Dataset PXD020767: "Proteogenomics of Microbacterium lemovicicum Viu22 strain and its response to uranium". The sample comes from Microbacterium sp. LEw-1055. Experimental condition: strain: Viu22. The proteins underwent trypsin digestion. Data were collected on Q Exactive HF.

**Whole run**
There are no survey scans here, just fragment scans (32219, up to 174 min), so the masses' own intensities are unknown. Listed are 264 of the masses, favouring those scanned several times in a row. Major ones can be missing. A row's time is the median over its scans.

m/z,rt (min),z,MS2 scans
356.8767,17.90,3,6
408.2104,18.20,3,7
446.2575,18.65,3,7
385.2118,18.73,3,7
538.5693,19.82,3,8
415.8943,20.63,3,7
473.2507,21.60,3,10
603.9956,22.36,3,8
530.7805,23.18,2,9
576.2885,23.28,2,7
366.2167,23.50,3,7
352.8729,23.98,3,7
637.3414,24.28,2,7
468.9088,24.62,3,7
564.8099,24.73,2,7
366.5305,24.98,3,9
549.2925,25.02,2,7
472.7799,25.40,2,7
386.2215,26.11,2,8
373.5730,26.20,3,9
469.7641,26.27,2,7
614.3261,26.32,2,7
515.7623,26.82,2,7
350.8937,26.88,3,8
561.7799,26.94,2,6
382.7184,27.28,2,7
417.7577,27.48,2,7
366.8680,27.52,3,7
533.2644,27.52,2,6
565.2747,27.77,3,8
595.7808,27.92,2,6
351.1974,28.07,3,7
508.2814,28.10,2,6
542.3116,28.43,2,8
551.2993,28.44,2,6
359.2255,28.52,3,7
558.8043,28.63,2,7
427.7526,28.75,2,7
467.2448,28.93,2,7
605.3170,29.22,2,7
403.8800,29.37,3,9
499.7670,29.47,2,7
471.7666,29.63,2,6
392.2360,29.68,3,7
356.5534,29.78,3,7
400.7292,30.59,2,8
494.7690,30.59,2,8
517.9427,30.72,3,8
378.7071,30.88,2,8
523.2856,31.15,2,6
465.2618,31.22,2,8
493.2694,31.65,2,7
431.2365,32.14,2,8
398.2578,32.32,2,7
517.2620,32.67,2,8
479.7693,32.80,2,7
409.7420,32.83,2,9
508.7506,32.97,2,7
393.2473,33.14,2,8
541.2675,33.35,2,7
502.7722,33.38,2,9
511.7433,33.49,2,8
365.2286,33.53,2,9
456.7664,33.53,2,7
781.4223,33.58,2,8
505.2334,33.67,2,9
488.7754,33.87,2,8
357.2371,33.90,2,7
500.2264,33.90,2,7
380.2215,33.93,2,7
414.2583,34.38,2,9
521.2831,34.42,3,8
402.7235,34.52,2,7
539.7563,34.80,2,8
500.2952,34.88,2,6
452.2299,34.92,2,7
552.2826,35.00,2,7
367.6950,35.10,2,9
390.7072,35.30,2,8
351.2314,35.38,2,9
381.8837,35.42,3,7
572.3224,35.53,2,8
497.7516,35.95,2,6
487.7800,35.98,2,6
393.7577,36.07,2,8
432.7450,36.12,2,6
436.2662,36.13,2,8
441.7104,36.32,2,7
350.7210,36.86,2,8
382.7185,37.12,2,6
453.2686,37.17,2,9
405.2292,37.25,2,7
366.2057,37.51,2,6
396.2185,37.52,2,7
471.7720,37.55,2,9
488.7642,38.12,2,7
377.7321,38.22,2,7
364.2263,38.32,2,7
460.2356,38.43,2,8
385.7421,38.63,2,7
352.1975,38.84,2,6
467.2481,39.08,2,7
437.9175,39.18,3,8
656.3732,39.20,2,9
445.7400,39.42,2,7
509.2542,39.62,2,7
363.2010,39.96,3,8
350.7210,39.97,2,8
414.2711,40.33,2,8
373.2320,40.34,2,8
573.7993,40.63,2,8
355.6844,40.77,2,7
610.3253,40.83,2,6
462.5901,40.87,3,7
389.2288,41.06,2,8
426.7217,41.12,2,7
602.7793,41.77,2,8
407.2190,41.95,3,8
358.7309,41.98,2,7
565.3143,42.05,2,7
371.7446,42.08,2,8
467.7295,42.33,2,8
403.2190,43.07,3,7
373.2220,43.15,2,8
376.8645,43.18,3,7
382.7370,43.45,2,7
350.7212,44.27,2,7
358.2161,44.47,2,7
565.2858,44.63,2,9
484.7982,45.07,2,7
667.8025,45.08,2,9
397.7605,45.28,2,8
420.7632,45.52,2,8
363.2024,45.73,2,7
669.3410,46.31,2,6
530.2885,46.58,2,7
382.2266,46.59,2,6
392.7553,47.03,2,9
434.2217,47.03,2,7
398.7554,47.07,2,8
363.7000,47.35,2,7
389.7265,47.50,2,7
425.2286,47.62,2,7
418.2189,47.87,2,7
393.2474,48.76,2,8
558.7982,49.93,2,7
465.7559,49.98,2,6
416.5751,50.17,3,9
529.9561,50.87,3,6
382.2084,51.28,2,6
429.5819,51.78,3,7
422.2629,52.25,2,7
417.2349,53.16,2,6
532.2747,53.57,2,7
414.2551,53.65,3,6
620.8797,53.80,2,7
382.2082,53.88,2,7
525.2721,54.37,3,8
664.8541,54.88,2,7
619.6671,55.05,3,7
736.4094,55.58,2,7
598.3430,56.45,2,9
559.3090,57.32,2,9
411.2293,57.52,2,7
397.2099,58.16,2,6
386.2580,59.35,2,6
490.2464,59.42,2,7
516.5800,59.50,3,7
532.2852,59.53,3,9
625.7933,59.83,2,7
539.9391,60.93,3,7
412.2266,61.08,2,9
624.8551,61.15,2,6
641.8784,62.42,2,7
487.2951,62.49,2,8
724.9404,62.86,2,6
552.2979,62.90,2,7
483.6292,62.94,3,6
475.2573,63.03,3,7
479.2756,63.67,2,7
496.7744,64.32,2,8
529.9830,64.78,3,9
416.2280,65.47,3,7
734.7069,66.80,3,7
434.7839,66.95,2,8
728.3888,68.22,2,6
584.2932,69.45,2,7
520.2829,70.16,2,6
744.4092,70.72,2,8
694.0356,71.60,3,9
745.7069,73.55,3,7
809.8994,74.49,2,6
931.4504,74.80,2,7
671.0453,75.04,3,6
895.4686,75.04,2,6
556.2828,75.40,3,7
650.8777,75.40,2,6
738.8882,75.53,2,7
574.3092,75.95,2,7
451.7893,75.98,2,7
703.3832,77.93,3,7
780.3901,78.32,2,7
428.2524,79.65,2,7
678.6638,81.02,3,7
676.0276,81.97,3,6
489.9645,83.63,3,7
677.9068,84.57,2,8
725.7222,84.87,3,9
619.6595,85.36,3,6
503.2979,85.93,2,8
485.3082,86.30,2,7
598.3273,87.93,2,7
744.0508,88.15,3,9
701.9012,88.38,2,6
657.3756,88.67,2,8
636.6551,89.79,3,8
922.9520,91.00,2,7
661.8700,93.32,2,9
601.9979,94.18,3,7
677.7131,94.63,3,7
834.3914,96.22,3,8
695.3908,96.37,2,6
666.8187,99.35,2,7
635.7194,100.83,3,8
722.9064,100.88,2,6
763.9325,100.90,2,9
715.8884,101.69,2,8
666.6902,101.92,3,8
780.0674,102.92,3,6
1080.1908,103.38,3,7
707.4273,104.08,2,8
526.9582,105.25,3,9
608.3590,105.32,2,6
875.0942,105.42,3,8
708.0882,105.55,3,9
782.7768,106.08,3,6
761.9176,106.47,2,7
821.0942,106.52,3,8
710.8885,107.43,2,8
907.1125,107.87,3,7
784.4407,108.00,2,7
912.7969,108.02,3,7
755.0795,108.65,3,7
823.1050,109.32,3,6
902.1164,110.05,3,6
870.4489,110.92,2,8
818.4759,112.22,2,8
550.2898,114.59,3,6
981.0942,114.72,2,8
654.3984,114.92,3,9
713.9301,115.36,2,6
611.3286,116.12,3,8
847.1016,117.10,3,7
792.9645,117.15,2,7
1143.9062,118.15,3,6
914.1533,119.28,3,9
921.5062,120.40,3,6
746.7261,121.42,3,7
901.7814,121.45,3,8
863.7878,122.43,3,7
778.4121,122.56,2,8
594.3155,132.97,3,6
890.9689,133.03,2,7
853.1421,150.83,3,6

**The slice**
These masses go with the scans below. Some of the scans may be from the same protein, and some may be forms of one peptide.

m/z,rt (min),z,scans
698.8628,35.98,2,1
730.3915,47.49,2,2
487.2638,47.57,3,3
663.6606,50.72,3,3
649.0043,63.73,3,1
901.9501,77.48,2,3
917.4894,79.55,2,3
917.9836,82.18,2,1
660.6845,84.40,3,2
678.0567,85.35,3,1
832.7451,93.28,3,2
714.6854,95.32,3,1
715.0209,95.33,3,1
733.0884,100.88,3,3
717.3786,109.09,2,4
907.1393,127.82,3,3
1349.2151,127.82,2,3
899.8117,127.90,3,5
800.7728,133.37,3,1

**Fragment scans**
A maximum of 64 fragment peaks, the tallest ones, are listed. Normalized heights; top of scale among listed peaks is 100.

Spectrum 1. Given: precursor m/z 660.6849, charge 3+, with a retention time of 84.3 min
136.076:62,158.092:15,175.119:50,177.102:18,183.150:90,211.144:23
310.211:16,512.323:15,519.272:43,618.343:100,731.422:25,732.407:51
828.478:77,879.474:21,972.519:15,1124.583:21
Fragment ions:
- y1 +R, 175.12
- y4 +VNM, 519.27
- y5 +V, 618.34
- y6 +I, 731.42
- y7 +P, 828.48
- y9 +GS, 972.52
- b4, 512.32
- b6 +YG, 732.41
- b7 +F, 879.47
- y1-NH3, 158.09
- internal PI-CO, 183.15
- internal PI, 211.14
- internal PIV, 310.21
- immonium Y, 136.08
Peptide: LREIYGFEGSPIVVNMR
Confidence: 99%

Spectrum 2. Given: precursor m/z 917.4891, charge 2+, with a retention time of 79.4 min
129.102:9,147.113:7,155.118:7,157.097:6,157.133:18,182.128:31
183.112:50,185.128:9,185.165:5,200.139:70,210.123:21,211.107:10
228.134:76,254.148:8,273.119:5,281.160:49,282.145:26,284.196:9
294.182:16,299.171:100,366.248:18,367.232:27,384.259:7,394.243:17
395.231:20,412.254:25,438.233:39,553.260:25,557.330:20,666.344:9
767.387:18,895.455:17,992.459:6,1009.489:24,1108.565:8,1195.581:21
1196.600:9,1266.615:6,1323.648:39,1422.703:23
Fragment ions:
- y1 +K, 147.11
- y2 +F, 294.18
- y4 +GS, 438.23
- y5 +D, 553.26
- y6 +L, 666.34
- y7 +T, 767.39
- y9 +GA, 895.46
- y10 +N, 1009.49
- y11 +V, 1108.57
- y12 +S, 1195.58
- y13 +A, 1266.62
- y14 +G, 1323.65
- y15 +V, 1422.70
- b2 +QV, 228.13
- b3 +A, 299.17
- b4 +I, 412.25
- y1-H2O, 129.10
- y10-NH3, 992.46
- b2-H2O, 210.12
- b2-NH3, 211.11
- b3-H2O, 281.16
- b3-NH3, 282.15
- b4-H2O, 394.24
- b4-NH3, 395.23
- a2, 200.14
- a4, 384.26
- internal VG, 157.10
- internal AI-CO, 157.13
- internal AI, 185.13
- internal VAI, 284.20
Peptide: QVAIVGASVNGATLDGSFK
Confidence: 99%

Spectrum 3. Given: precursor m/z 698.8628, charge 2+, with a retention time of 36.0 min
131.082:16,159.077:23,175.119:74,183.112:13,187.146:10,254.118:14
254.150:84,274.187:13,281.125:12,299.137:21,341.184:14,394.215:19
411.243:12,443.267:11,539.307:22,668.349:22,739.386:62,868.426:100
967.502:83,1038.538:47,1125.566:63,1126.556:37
Fragment ions:
- y1 +R, 175.12
- y2 +V, 274.19
- y3 +H, 411.24
- y4 +Q, 539.31
- y5 +E, 668.35
- y6 +A, 739.39
- y7 +E, 868.43
- y8 +V, 967.50
- y9 +A, 1038.54
- y10 +S, 1125.57
- b2 +GT, 159.08
- y3-NH3, 394.22
- b3-H2O, 254.15
- b4-H2O, 341.18
- a2, 131.08
Peptide: GTLSAVEAEQHVR
Confidence: 99%

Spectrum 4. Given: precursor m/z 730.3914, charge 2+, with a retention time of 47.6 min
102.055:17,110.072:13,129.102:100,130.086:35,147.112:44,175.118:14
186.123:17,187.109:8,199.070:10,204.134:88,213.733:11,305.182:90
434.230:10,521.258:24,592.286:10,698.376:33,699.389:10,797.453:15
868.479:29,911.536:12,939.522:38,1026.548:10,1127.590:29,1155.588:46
Fragment ions:
- y1 +K, 147.11
- y2 +G, 204.13
- y3 +T, 305.18
- y4 +E, 434.23
- y5 +S, 521.26
- y6 +A, 592.29
- b6, 698.38
- b7 +V, 797.45
- b8 +A, 868.48
- b9 +A, 939.52
- b10 +S, 1026.55
- b11 +E, 1155.59
- y1-H2O, 129.10
- y1-NH3, 130.09
- y2-H2O, 186.12
- y2-NH3, 187.11
- immonium E, 102.06
Peptide: RGELIEVAASETGK
Confidence: 99%

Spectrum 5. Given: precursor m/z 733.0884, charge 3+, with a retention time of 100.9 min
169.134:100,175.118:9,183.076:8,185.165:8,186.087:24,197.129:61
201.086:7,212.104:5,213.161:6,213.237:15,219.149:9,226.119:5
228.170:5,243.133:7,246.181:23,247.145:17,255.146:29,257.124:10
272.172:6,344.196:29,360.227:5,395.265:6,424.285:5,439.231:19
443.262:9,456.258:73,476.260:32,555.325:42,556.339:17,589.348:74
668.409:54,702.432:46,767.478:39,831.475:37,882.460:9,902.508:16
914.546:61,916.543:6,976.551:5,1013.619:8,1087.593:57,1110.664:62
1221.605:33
Fragment ions:
- y1 +R, 175.12
- y2 +P, 272.17
- y4 +PS, 456.26
- y5 +V, 555.33
- y6 +I, 668.41
- y7 +V, 767.48
- y8 +F, 914.55
- y9 +V, 1013.62
- y10 +P, 1110.66
- b5, 476.26
- b6 +L, 589.35
- b7 +I, 702.43
- b8 +E, 831.48
- b9 +A, 902.51
- b11 +GQ, 1087.59
- y2-NH3, 255.15
- y4-NH3, 439.23
- internal PV-CO, 169.13
- internal EA-H2O, 183.08
- internal VI-CO, 185.17
- internal GQ, 186.09
- internal PV, 197.13
- internal EA, 201.09
- internal VI, 213.16
- internal VF-CO, 219.15
- internal QP, 226.12
- internal IE, 243.13
- internal VF, 247.15
- internal AGQ, 257.12
- internal PVF, 344.20
- internal FVI, 360.23
- internal PIAL, 395.27
Peptide: HGPIALIEAGQPVFVIVPSPR
Confidence: 99%

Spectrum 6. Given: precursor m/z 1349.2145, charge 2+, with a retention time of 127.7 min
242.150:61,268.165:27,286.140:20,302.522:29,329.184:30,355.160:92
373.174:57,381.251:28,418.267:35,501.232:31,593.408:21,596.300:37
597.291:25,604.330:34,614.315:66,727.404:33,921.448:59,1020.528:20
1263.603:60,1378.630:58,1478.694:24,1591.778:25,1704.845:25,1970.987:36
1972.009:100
Fragment ions:
- y4, 418.27
- y6 +AD, 604.33
- y9 +TTD, 921.45
- y10 +V, 1020.53
- y13 +GDA, 1263.60
- y14 +D, 1378.63
- b3 +IGD, 286.14
- b4 +S, 373.17
- b6 +IQ, 614.32
- b7 +L, 727.40
- b4-H2O, 355.16
- b6-H2O, 596.30
- b6-NH3, 597.29
- internal IQ, 242.15
- internal PAV, 268.17
- internal SIQ, 329.18
- internal LPAV, 381.25
Peptide: IGDSIQLPAVLLVDGDAVTTDADALSK
Confidence: 90%

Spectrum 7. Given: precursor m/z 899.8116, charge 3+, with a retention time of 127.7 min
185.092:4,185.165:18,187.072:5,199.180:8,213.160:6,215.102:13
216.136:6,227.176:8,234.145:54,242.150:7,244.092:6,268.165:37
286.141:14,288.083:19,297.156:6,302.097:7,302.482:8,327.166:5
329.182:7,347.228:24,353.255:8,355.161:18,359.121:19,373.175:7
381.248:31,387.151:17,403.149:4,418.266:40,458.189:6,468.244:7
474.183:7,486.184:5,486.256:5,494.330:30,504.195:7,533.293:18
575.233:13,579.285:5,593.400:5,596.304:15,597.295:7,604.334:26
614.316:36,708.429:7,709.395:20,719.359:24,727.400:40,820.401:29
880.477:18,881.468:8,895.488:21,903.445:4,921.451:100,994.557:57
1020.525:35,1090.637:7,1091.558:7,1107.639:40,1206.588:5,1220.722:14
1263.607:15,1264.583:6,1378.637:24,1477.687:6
Same neutral mass as scan 6, in a different charge state and at about the same time. Recurring here: that scan's b6, b7, y4, y6, y9, y10, y13 and y14.
Fragment ions:
- y2 +SK, 234.15
- y3 +L, 347.23
- y4 +A, 418.27
- y5 +D, 533.29
- y6 +A, 604.33
- y7 +D, 719.36
- y8 +T, 820.40
- y9 +T, 921.45
- y10 +V, 1020.53
- y11 +A, 1091.56
- y12 +D, 1206.59
- y13 +G, 1263.61
- y14 +D, 1378.64
- y15 +V, 1477.69
- b3 +IGD, 286.14
- b4 +S, 373.18
- b5 +I, 486.26
- b6 +Q, 614.32
- b7 +L, 727.40
- b9 +PA, 895.49
- b10 +V, 994.56
- b11 +L, 1107.64
- b12 +L, 1220.72
- y2-H2O, 216.14
- y9-H2O, 903.45
- b4-H2O, 355.16
- b5-H2O, 468.24
- b6-H2O, 596.30
- b6-NH3, 597.30
- b7-H2O, 709.40
- internal VL-CO, 185.17
- internal DA, 187.07
- internal LL-CO, 199.18
- internal VL, 213.16
- internal VD, 215.10
- internal LL, 227.18
- internal IQ, 242.15
- internal GDA, 244.09
- internal PAV, 268.17
- internal DGD, 288.08
- internal DAD, 302.10
- internal SIQ, 329.18
- internal DGDA, 359.12
- internal LPAV, 381.25
- internal VDGD, 387.15
- internal TDAD, 403.15
- internal PAVLL, 494.33
- internal PAVLLV, 593.40
Peptide: IGDSIQLPAVLLVDGDAVTTDADALSK
Confidence: 99%

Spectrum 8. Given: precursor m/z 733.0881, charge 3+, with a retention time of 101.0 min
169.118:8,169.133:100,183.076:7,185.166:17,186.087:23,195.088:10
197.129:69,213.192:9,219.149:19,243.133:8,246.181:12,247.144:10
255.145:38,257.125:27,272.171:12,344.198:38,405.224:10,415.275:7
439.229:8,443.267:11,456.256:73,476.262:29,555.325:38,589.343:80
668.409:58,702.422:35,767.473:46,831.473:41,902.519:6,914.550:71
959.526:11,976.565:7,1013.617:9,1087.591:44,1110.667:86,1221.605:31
Same precursor as scan 5 and at about the same time. The peaks in common include that scan's y2, y4, y5, y6, y7, y8, y9 and y10.
Fragment ions:
- y2 +PR, 272.17
- y4 +PS, 456.26
- y5 +V, 555.33
- y6 +I, 668.41
- y7 +V, 767.47
- y8 +F, 914.55
- y9 +V, 1013.62
- y10 +P, 1110.67
- b2 +HG, 195.09
- b4 +PI, 405.22
- b5 +A, 476.26
- b6 +L, 589.34
- b7 +I, 702.42
- b8 +E, 831.47
- b9 +A, 902.52
- b10 +G, 959.53
- b11 +Q, 1087.59
- y2-NH3, 255.15
- y4-NH3, 439.23
- internal PV-CO, 169.13
- internal GQ, 186.09
- internal PV, 197.13
- internal VF-CO, 219.15
- internal IE, 243.13
- internal VF, 247.14
- internal AGQ, 257.13
- internal PVF, 344.20
- internal PVFV, 443.27
Peptide: HGPIALIEAGQPVFVIVPSPR
Confidence: 99%

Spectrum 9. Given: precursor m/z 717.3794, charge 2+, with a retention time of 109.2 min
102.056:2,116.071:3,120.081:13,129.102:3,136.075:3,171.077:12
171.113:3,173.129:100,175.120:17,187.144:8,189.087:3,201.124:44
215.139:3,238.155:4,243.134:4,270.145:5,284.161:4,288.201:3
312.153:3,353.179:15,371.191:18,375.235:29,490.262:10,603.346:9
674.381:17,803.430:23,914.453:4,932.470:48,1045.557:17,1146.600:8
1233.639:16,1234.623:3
Fragment ions:
- y1 +R, 175.12
- y2 +L, 288.20
- y3 +S, 375.24
- y4 +D, 490.26
- y5 +L, 603.35
- y6 +A, 674.38
- y7 +E, 803.43
- y8 +E, 932.47
- y9 +I, 1045.56
- y10 +T, 1146.60
- y11 +S, 1233.64
- b2 +SL, 201.12
- y8-H2O, 914.45
- b3-H2O, 270.15
- b4-H2O, 371.19
- a2, 173.13
- internal ST-H2O, 171.08
- internal TI-CO, 187.14
- internal ST, 189.09
- internal TI, 215.14
- internal IE, 243.13
- immonium E, 102.06
Peptide: SLSTIEEALDSLR
Confidence: 99%

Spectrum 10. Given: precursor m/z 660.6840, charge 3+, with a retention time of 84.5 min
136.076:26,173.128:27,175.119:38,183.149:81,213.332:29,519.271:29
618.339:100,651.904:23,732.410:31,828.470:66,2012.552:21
Same precursor as scan 1 and at about the same time. Shared peaks include scan 1's b6, y1, y4, y5 and y7.
Fragment ions:
- y1 +R, 175.12
- y4 +VNM, 519.27
- y5 +V, 618.34
- y7 +PI, 828.47
- b6, 732.41
- immonium Y, 136.08
Peptide: LREIYGFEGSPIVVNMR
Confidence: 90%

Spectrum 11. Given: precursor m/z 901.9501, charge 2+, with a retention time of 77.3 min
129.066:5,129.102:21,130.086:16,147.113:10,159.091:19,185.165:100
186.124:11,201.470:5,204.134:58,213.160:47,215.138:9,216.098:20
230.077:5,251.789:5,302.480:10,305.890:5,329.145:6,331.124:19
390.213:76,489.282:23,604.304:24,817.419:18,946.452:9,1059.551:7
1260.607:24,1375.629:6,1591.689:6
Fragment ions:
- y1 +K, 147.11
- y2 +G, 204.13
- y3 +W, 390.21
- y4 +V, 489.28
- y5 +D, 604.30
- y7 +NV, 817.42
- y9 +IE, 1059.55
- b2 +VI, 213.16
- y1-H2O, 129.10
- y1-NH3, 130.09
- y2-H2O, 186.12
- a2, 185.17
- internal IT, 215.14
- internal TN, 216.10
- internal ND, 230.08
- internal NVD, 329.15
- internal TND, 331.12
- immonium W, 159.09
Peptide: VITNDGGSIENVDVWGK
Confidence: 99%

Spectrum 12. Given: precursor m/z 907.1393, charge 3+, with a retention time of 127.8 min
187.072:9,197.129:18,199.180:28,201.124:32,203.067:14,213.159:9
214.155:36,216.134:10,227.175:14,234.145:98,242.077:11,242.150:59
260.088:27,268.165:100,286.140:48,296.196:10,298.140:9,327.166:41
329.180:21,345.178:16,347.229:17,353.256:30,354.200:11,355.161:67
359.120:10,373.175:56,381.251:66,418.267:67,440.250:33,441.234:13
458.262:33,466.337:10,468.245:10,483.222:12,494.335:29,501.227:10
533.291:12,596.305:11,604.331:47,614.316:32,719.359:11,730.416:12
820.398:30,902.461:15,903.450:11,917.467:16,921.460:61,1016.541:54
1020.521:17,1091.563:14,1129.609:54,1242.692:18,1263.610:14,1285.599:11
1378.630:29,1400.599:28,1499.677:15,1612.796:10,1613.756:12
Fragment ions: none made
Peptide: no reliable match

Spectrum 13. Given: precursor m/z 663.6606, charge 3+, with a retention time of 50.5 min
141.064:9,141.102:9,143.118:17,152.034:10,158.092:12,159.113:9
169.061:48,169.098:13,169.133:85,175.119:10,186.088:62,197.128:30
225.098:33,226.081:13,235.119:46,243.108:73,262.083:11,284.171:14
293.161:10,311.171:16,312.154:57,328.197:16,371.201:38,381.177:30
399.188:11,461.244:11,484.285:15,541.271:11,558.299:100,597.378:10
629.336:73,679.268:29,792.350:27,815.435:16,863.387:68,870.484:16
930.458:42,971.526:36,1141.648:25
Fragment ions:
- y1 +R, 175.12
- y5, 461.24
- y6 +P, 558.30
- y7 +A, 629.34
- y9 +SV, 815.44
- y10 +D, 930.46
- b2 +PH, 235.12
- b6, 679.27
- b7 +L, 792.35
- b8 +A, 863.39
- y1-NH3, 158.09
- y6-NH3, 541.27
- internal APAA, 311.17
- internal PVD, 312.15
- internal PVDS, 399.19
Peptide: PHEEADLAPVDSVAPAASGR
Confidence: 99%
Another precursor seems to contribute: GQGITC(cam)IIISHK/2 at m/z 663.86, with b2 186.09, b3 243.11, y2 284.17, y3 371.20, y4 484.29, y7 870.48, y8 971.53

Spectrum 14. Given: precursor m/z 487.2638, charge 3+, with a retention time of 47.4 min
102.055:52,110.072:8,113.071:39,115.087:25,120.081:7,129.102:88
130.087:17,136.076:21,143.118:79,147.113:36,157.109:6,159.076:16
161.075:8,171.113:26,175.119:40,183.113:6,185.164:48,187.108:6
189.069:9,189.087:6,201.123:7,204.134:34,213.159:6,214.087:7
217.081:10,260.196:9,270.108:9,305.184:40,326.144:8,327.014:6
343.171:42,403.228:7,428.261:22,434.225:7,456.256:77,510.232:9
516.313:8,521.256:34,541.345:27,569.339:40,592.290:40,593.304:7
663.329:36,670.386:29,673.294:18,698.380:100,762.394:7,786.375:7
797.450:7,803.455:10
The same neutral mass as scan 4, at another charge and at about the same time. The peaks in common include scan 4's b6, b7, y1, y2, y3, y4, y5 and y6.
Fragment ions:
- y1 +K, 147.11
- y2 +G, 204.13
- y3 +T, 305.18
- y4 +E, 434.23
- y5 +S, 521.26
- y6 +A, 592.29
- y7 +A, 663.33
- y8 +V, 762.39
- b3 +RGE, 343.17
- b4 +L, 456.26
- b5 +I, 569.34
- b6 +E, 698.38
- b7 +V, 797.45
- y1-H2O, 129.10
- y1-NH3, 130.09
- y2-NH3, 187.11
- b3-NH3, 326.14
- a4, 428.26
- a5, 541.35
- a6, 670.39
- internal VA-CO, 143.12
- internal AS, 159.08
- internal VA, 171.11
- internal SE-CO, 189.09
- internal SE, 217.08
- immonium E, 102.06
Peptide: RGELIEVAASETGK
Confidence: 99%

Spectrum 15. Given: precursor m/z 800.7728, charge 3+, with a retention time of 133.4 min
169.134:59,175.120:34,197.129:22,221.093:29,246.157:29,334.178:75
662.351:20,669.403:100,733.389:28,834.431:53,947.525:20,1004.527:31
Fragment ions:
- y1 +R, 175.12
- y2 +A, 246.16
- y6, 662.35
- y7 +A, 733.39
- y8 +T, 834.43
- y9 +L, 947.53
Peptide: VSEPTTVVQALVATGLTASLSEAR
Confidence: 90%

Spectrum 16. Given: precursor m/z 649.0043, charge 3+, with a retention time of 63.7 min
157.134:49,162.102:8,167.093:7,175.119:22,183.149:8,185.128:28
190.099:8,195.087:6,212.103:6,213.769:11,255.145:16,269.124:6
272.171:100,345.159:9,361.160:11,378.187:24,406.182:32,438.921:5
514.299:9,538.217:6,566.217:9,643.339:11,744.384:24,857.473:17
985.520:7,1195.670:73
Fragment ions:
- y1 +R, 175.12
- y2 +P, 272.17
- y4 +IE, 514.30
- y5 +E, 643.34
- y6 +T, 744.38
- y7 +L, 857.47
- y8 +Q, 985.52
- y10 +PL, 1195.67
- b2 +LA, 185.13
- b3 +C(cam), 345.16
- y2-NH3, 255.15
- a2, 157.13
- internal GH-CO, 167.09
- internal GH, 195.09
- internal PN, 212.10
- internal PNG, 269.12
- internal PNGH, 406.18
Peptide: LAC(cam)PNGHPLQLTEIEPR
Confidence: 99%
Protein: UvrABC system protein A (uvrA, A0A4Y3QQN8, Microbacterium testaceum)

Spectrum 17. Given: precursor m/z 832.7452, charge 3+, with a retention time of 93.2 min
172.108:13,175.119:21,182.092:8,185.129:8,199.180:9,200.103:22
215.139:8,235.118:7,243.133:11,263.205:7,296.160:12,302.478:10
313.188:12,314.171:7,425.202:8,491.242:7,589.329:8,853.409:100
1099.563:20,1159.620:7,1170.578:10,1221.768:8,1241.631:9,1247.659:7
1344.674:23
Fragment ions:
- y1 +R, 175.12
- y4 +ANM, 491.24
- y7 +PHQ, 853.41
- y9 +FV, 1099.56
- y10 +A, 1170.58
- y11 +A, 1241.63
- b2 +QA, 200.10
- b3 +L, 313.19
- b2-H2O, 182.09
- b3-NH3, 296.16
- b4-NH3, 425.20
- a2, 172.11
- internal AL, 185.13
- internal LE-CO, 215.14
- internal PH, 235.12
- internal LE, 243.13
- internal ALE, 314.17
Peptide: QALEAAGVEASDLAAFVPHQANMR
Confidence: 90%

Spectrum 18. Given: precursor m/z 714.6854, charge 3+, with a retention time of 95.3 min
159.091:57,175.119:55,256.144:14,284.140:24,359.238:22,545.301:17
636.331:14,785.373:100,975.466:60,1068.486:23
Fragment ions:
- y1 +R, 175.12
- y3 +AL, 359.24
- y5 +AD, 545.30
- y9, 975.47
- b7, 785.37
- internal PW-CO, 256.14
- internal PW, 284.14
- immonium W, 159.09
Peptide: VRDADLDPWVSDLDADALR
Confidence: 90%

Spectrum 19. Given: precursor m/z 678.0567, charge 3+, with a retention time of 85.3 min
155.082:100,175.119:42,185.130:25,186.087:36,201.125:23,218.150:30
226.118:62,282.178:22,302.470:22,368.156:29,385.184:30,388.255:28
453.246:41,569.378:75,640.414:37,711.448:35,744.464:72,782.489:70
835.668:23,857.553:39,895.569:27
Fragment ions:
- y1 +R, 175.12
- y5, 569.38
- y6 +A, 640.41
- y7 +A, 711.45
- y8 +A, 782.49
- y9 +L, 895.57
- internal PGA, 226.12
Peptide: ELKNGAAEPGAVLAAAPALLR
Confidence: 90%

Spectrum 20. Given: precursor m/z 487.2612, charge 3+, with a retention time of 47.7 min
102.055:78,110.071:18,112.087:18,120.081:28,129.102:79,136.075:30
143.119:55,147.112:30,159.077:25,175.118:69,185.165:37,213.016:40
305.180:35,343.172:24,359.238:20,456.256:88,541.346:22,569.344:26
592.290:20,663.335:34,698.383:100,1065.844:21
Same neutral mass as scan 4, at another charge and at about the same time. Shared peaks include scan 4's b6, y1, y3 and y6.
Fragment ions:
- y1 +K, 147.11
- y3 +TG, 305.18
- y6 +ASE, 592.29
- y7 +A, 663.34
- b3 +RGE, 343.17
- b4 +L, 456.26
- b5 +I, 569.34
- b6 +E, 698.38
- y1-H2O, 129.10
- a5, 541.35
- immonium E, 102.06
- immonium R-NH3, 112.09
Peptide: RGELIEVAASETGK
Confidence: 99%

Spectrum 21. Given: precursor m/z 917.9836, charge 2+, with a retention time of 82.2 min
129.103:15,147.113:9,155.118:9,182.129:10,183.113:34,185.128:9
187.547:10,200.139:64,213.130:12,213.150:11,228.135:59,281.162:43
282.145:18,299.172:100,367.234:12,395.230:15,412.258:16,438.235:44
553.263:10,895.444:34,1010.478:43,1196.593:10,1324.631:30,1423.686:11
Against scan 2, the neutral mass is about 0.99 Da heavier. The peaks in common include scan 2's b2, b3, b4, y1, y4, y5 and y9. Shifted by that mass: scan 2's y10 to 1010.48, y12 to 1196.59, y14 to 1324.63, y15 to 1423.69.
Fragment ions:
- y1 +K, 147.11
- y4 +GSF, 438.24
- y5 +D, 553.26
- y9, 895.44
- y10 +N(deam), 1010.48
- y12 +SV, 1196.59
- y14 +GA, 1324.63
- y15 +V, 1423.69
- b2 +QV, 228.14
- b3 +A, 299.17
- b4 +I, 412.26
- y1-H2O, 129.10
- b3-H2O, 281.16
- b3-NH3, 282.15
- b4-NH3, 395.23
- a2, 200.14
- internal AI, 185.13
Peptide: QVAIVGASVN(deam)GATLDGSFK
Confidence: 98%

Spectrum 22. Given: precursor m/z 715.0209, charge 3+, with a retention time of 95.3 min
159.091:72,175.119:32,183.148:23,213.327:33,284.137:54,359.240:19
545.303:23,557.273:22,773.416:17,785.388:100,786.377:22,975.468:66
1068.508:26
Fragment ions:
- y1 +R, 175.12
- y3 +AL, 359.24
- y5 +AD, 545.30
- y7 +LD, 773.42
- y9 +SD, 975.47
- b5, 557.27
- b7 +LD, 785.39
- b9 +PW, 1068.51
- internal PW, 284.14
- immonium W, 159.09
Peptide: VRDADLDPWVSDLDADALR at M+1
Confidence: 90%

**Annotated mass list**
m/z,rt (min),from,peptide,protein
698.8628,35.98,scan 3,GTLSAVEAEQHVR,-
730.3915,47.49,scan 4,RGELIEVAASETGK,-
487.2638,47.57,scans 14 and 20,RGELIEVAASETGK,-
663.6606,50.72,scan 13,PHEEADLAPVDSVAPAASGR,-
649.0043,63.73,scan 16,LAC(cam)PNGHPLQLTEIEPR,uvrA
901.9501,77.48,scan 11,VITNDGGSIENVDVWGK,-
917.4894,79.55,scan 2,QVAIVGASVNGATLDGSFK,-
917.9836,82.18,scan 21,QVAIVGASVN(deam)GATLDGSFK,-
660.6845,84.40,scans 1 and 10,LREIYGFEGSPIVVNMR,-
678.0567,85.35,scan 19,ELKNGAAEPGAVLAAAPALLR,-
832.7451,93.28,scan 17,QALEAAGVEASDLAAFVPHQANMR,-
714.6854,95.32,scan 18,VRDADLDPWVSDLDADALR,-
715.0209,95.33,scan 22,VRDADLDPWVSDLDADALR at M+1,-
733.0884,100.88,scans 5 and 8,HGPIALIEAGQPVFVIVPSPR,-
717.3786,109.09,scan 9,SLSTIEEALDSLR,-
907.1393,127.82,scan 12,unknown,-
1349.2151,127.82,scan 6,IGDSIQLPAVLLVDGDAVTTDADALSK,-
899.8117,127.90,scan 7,IGDSIQLPAVLLVDGDAVTTDADALSK,-
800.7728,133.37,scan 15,VSEPTTVVQALVATGLTASLSEAR,-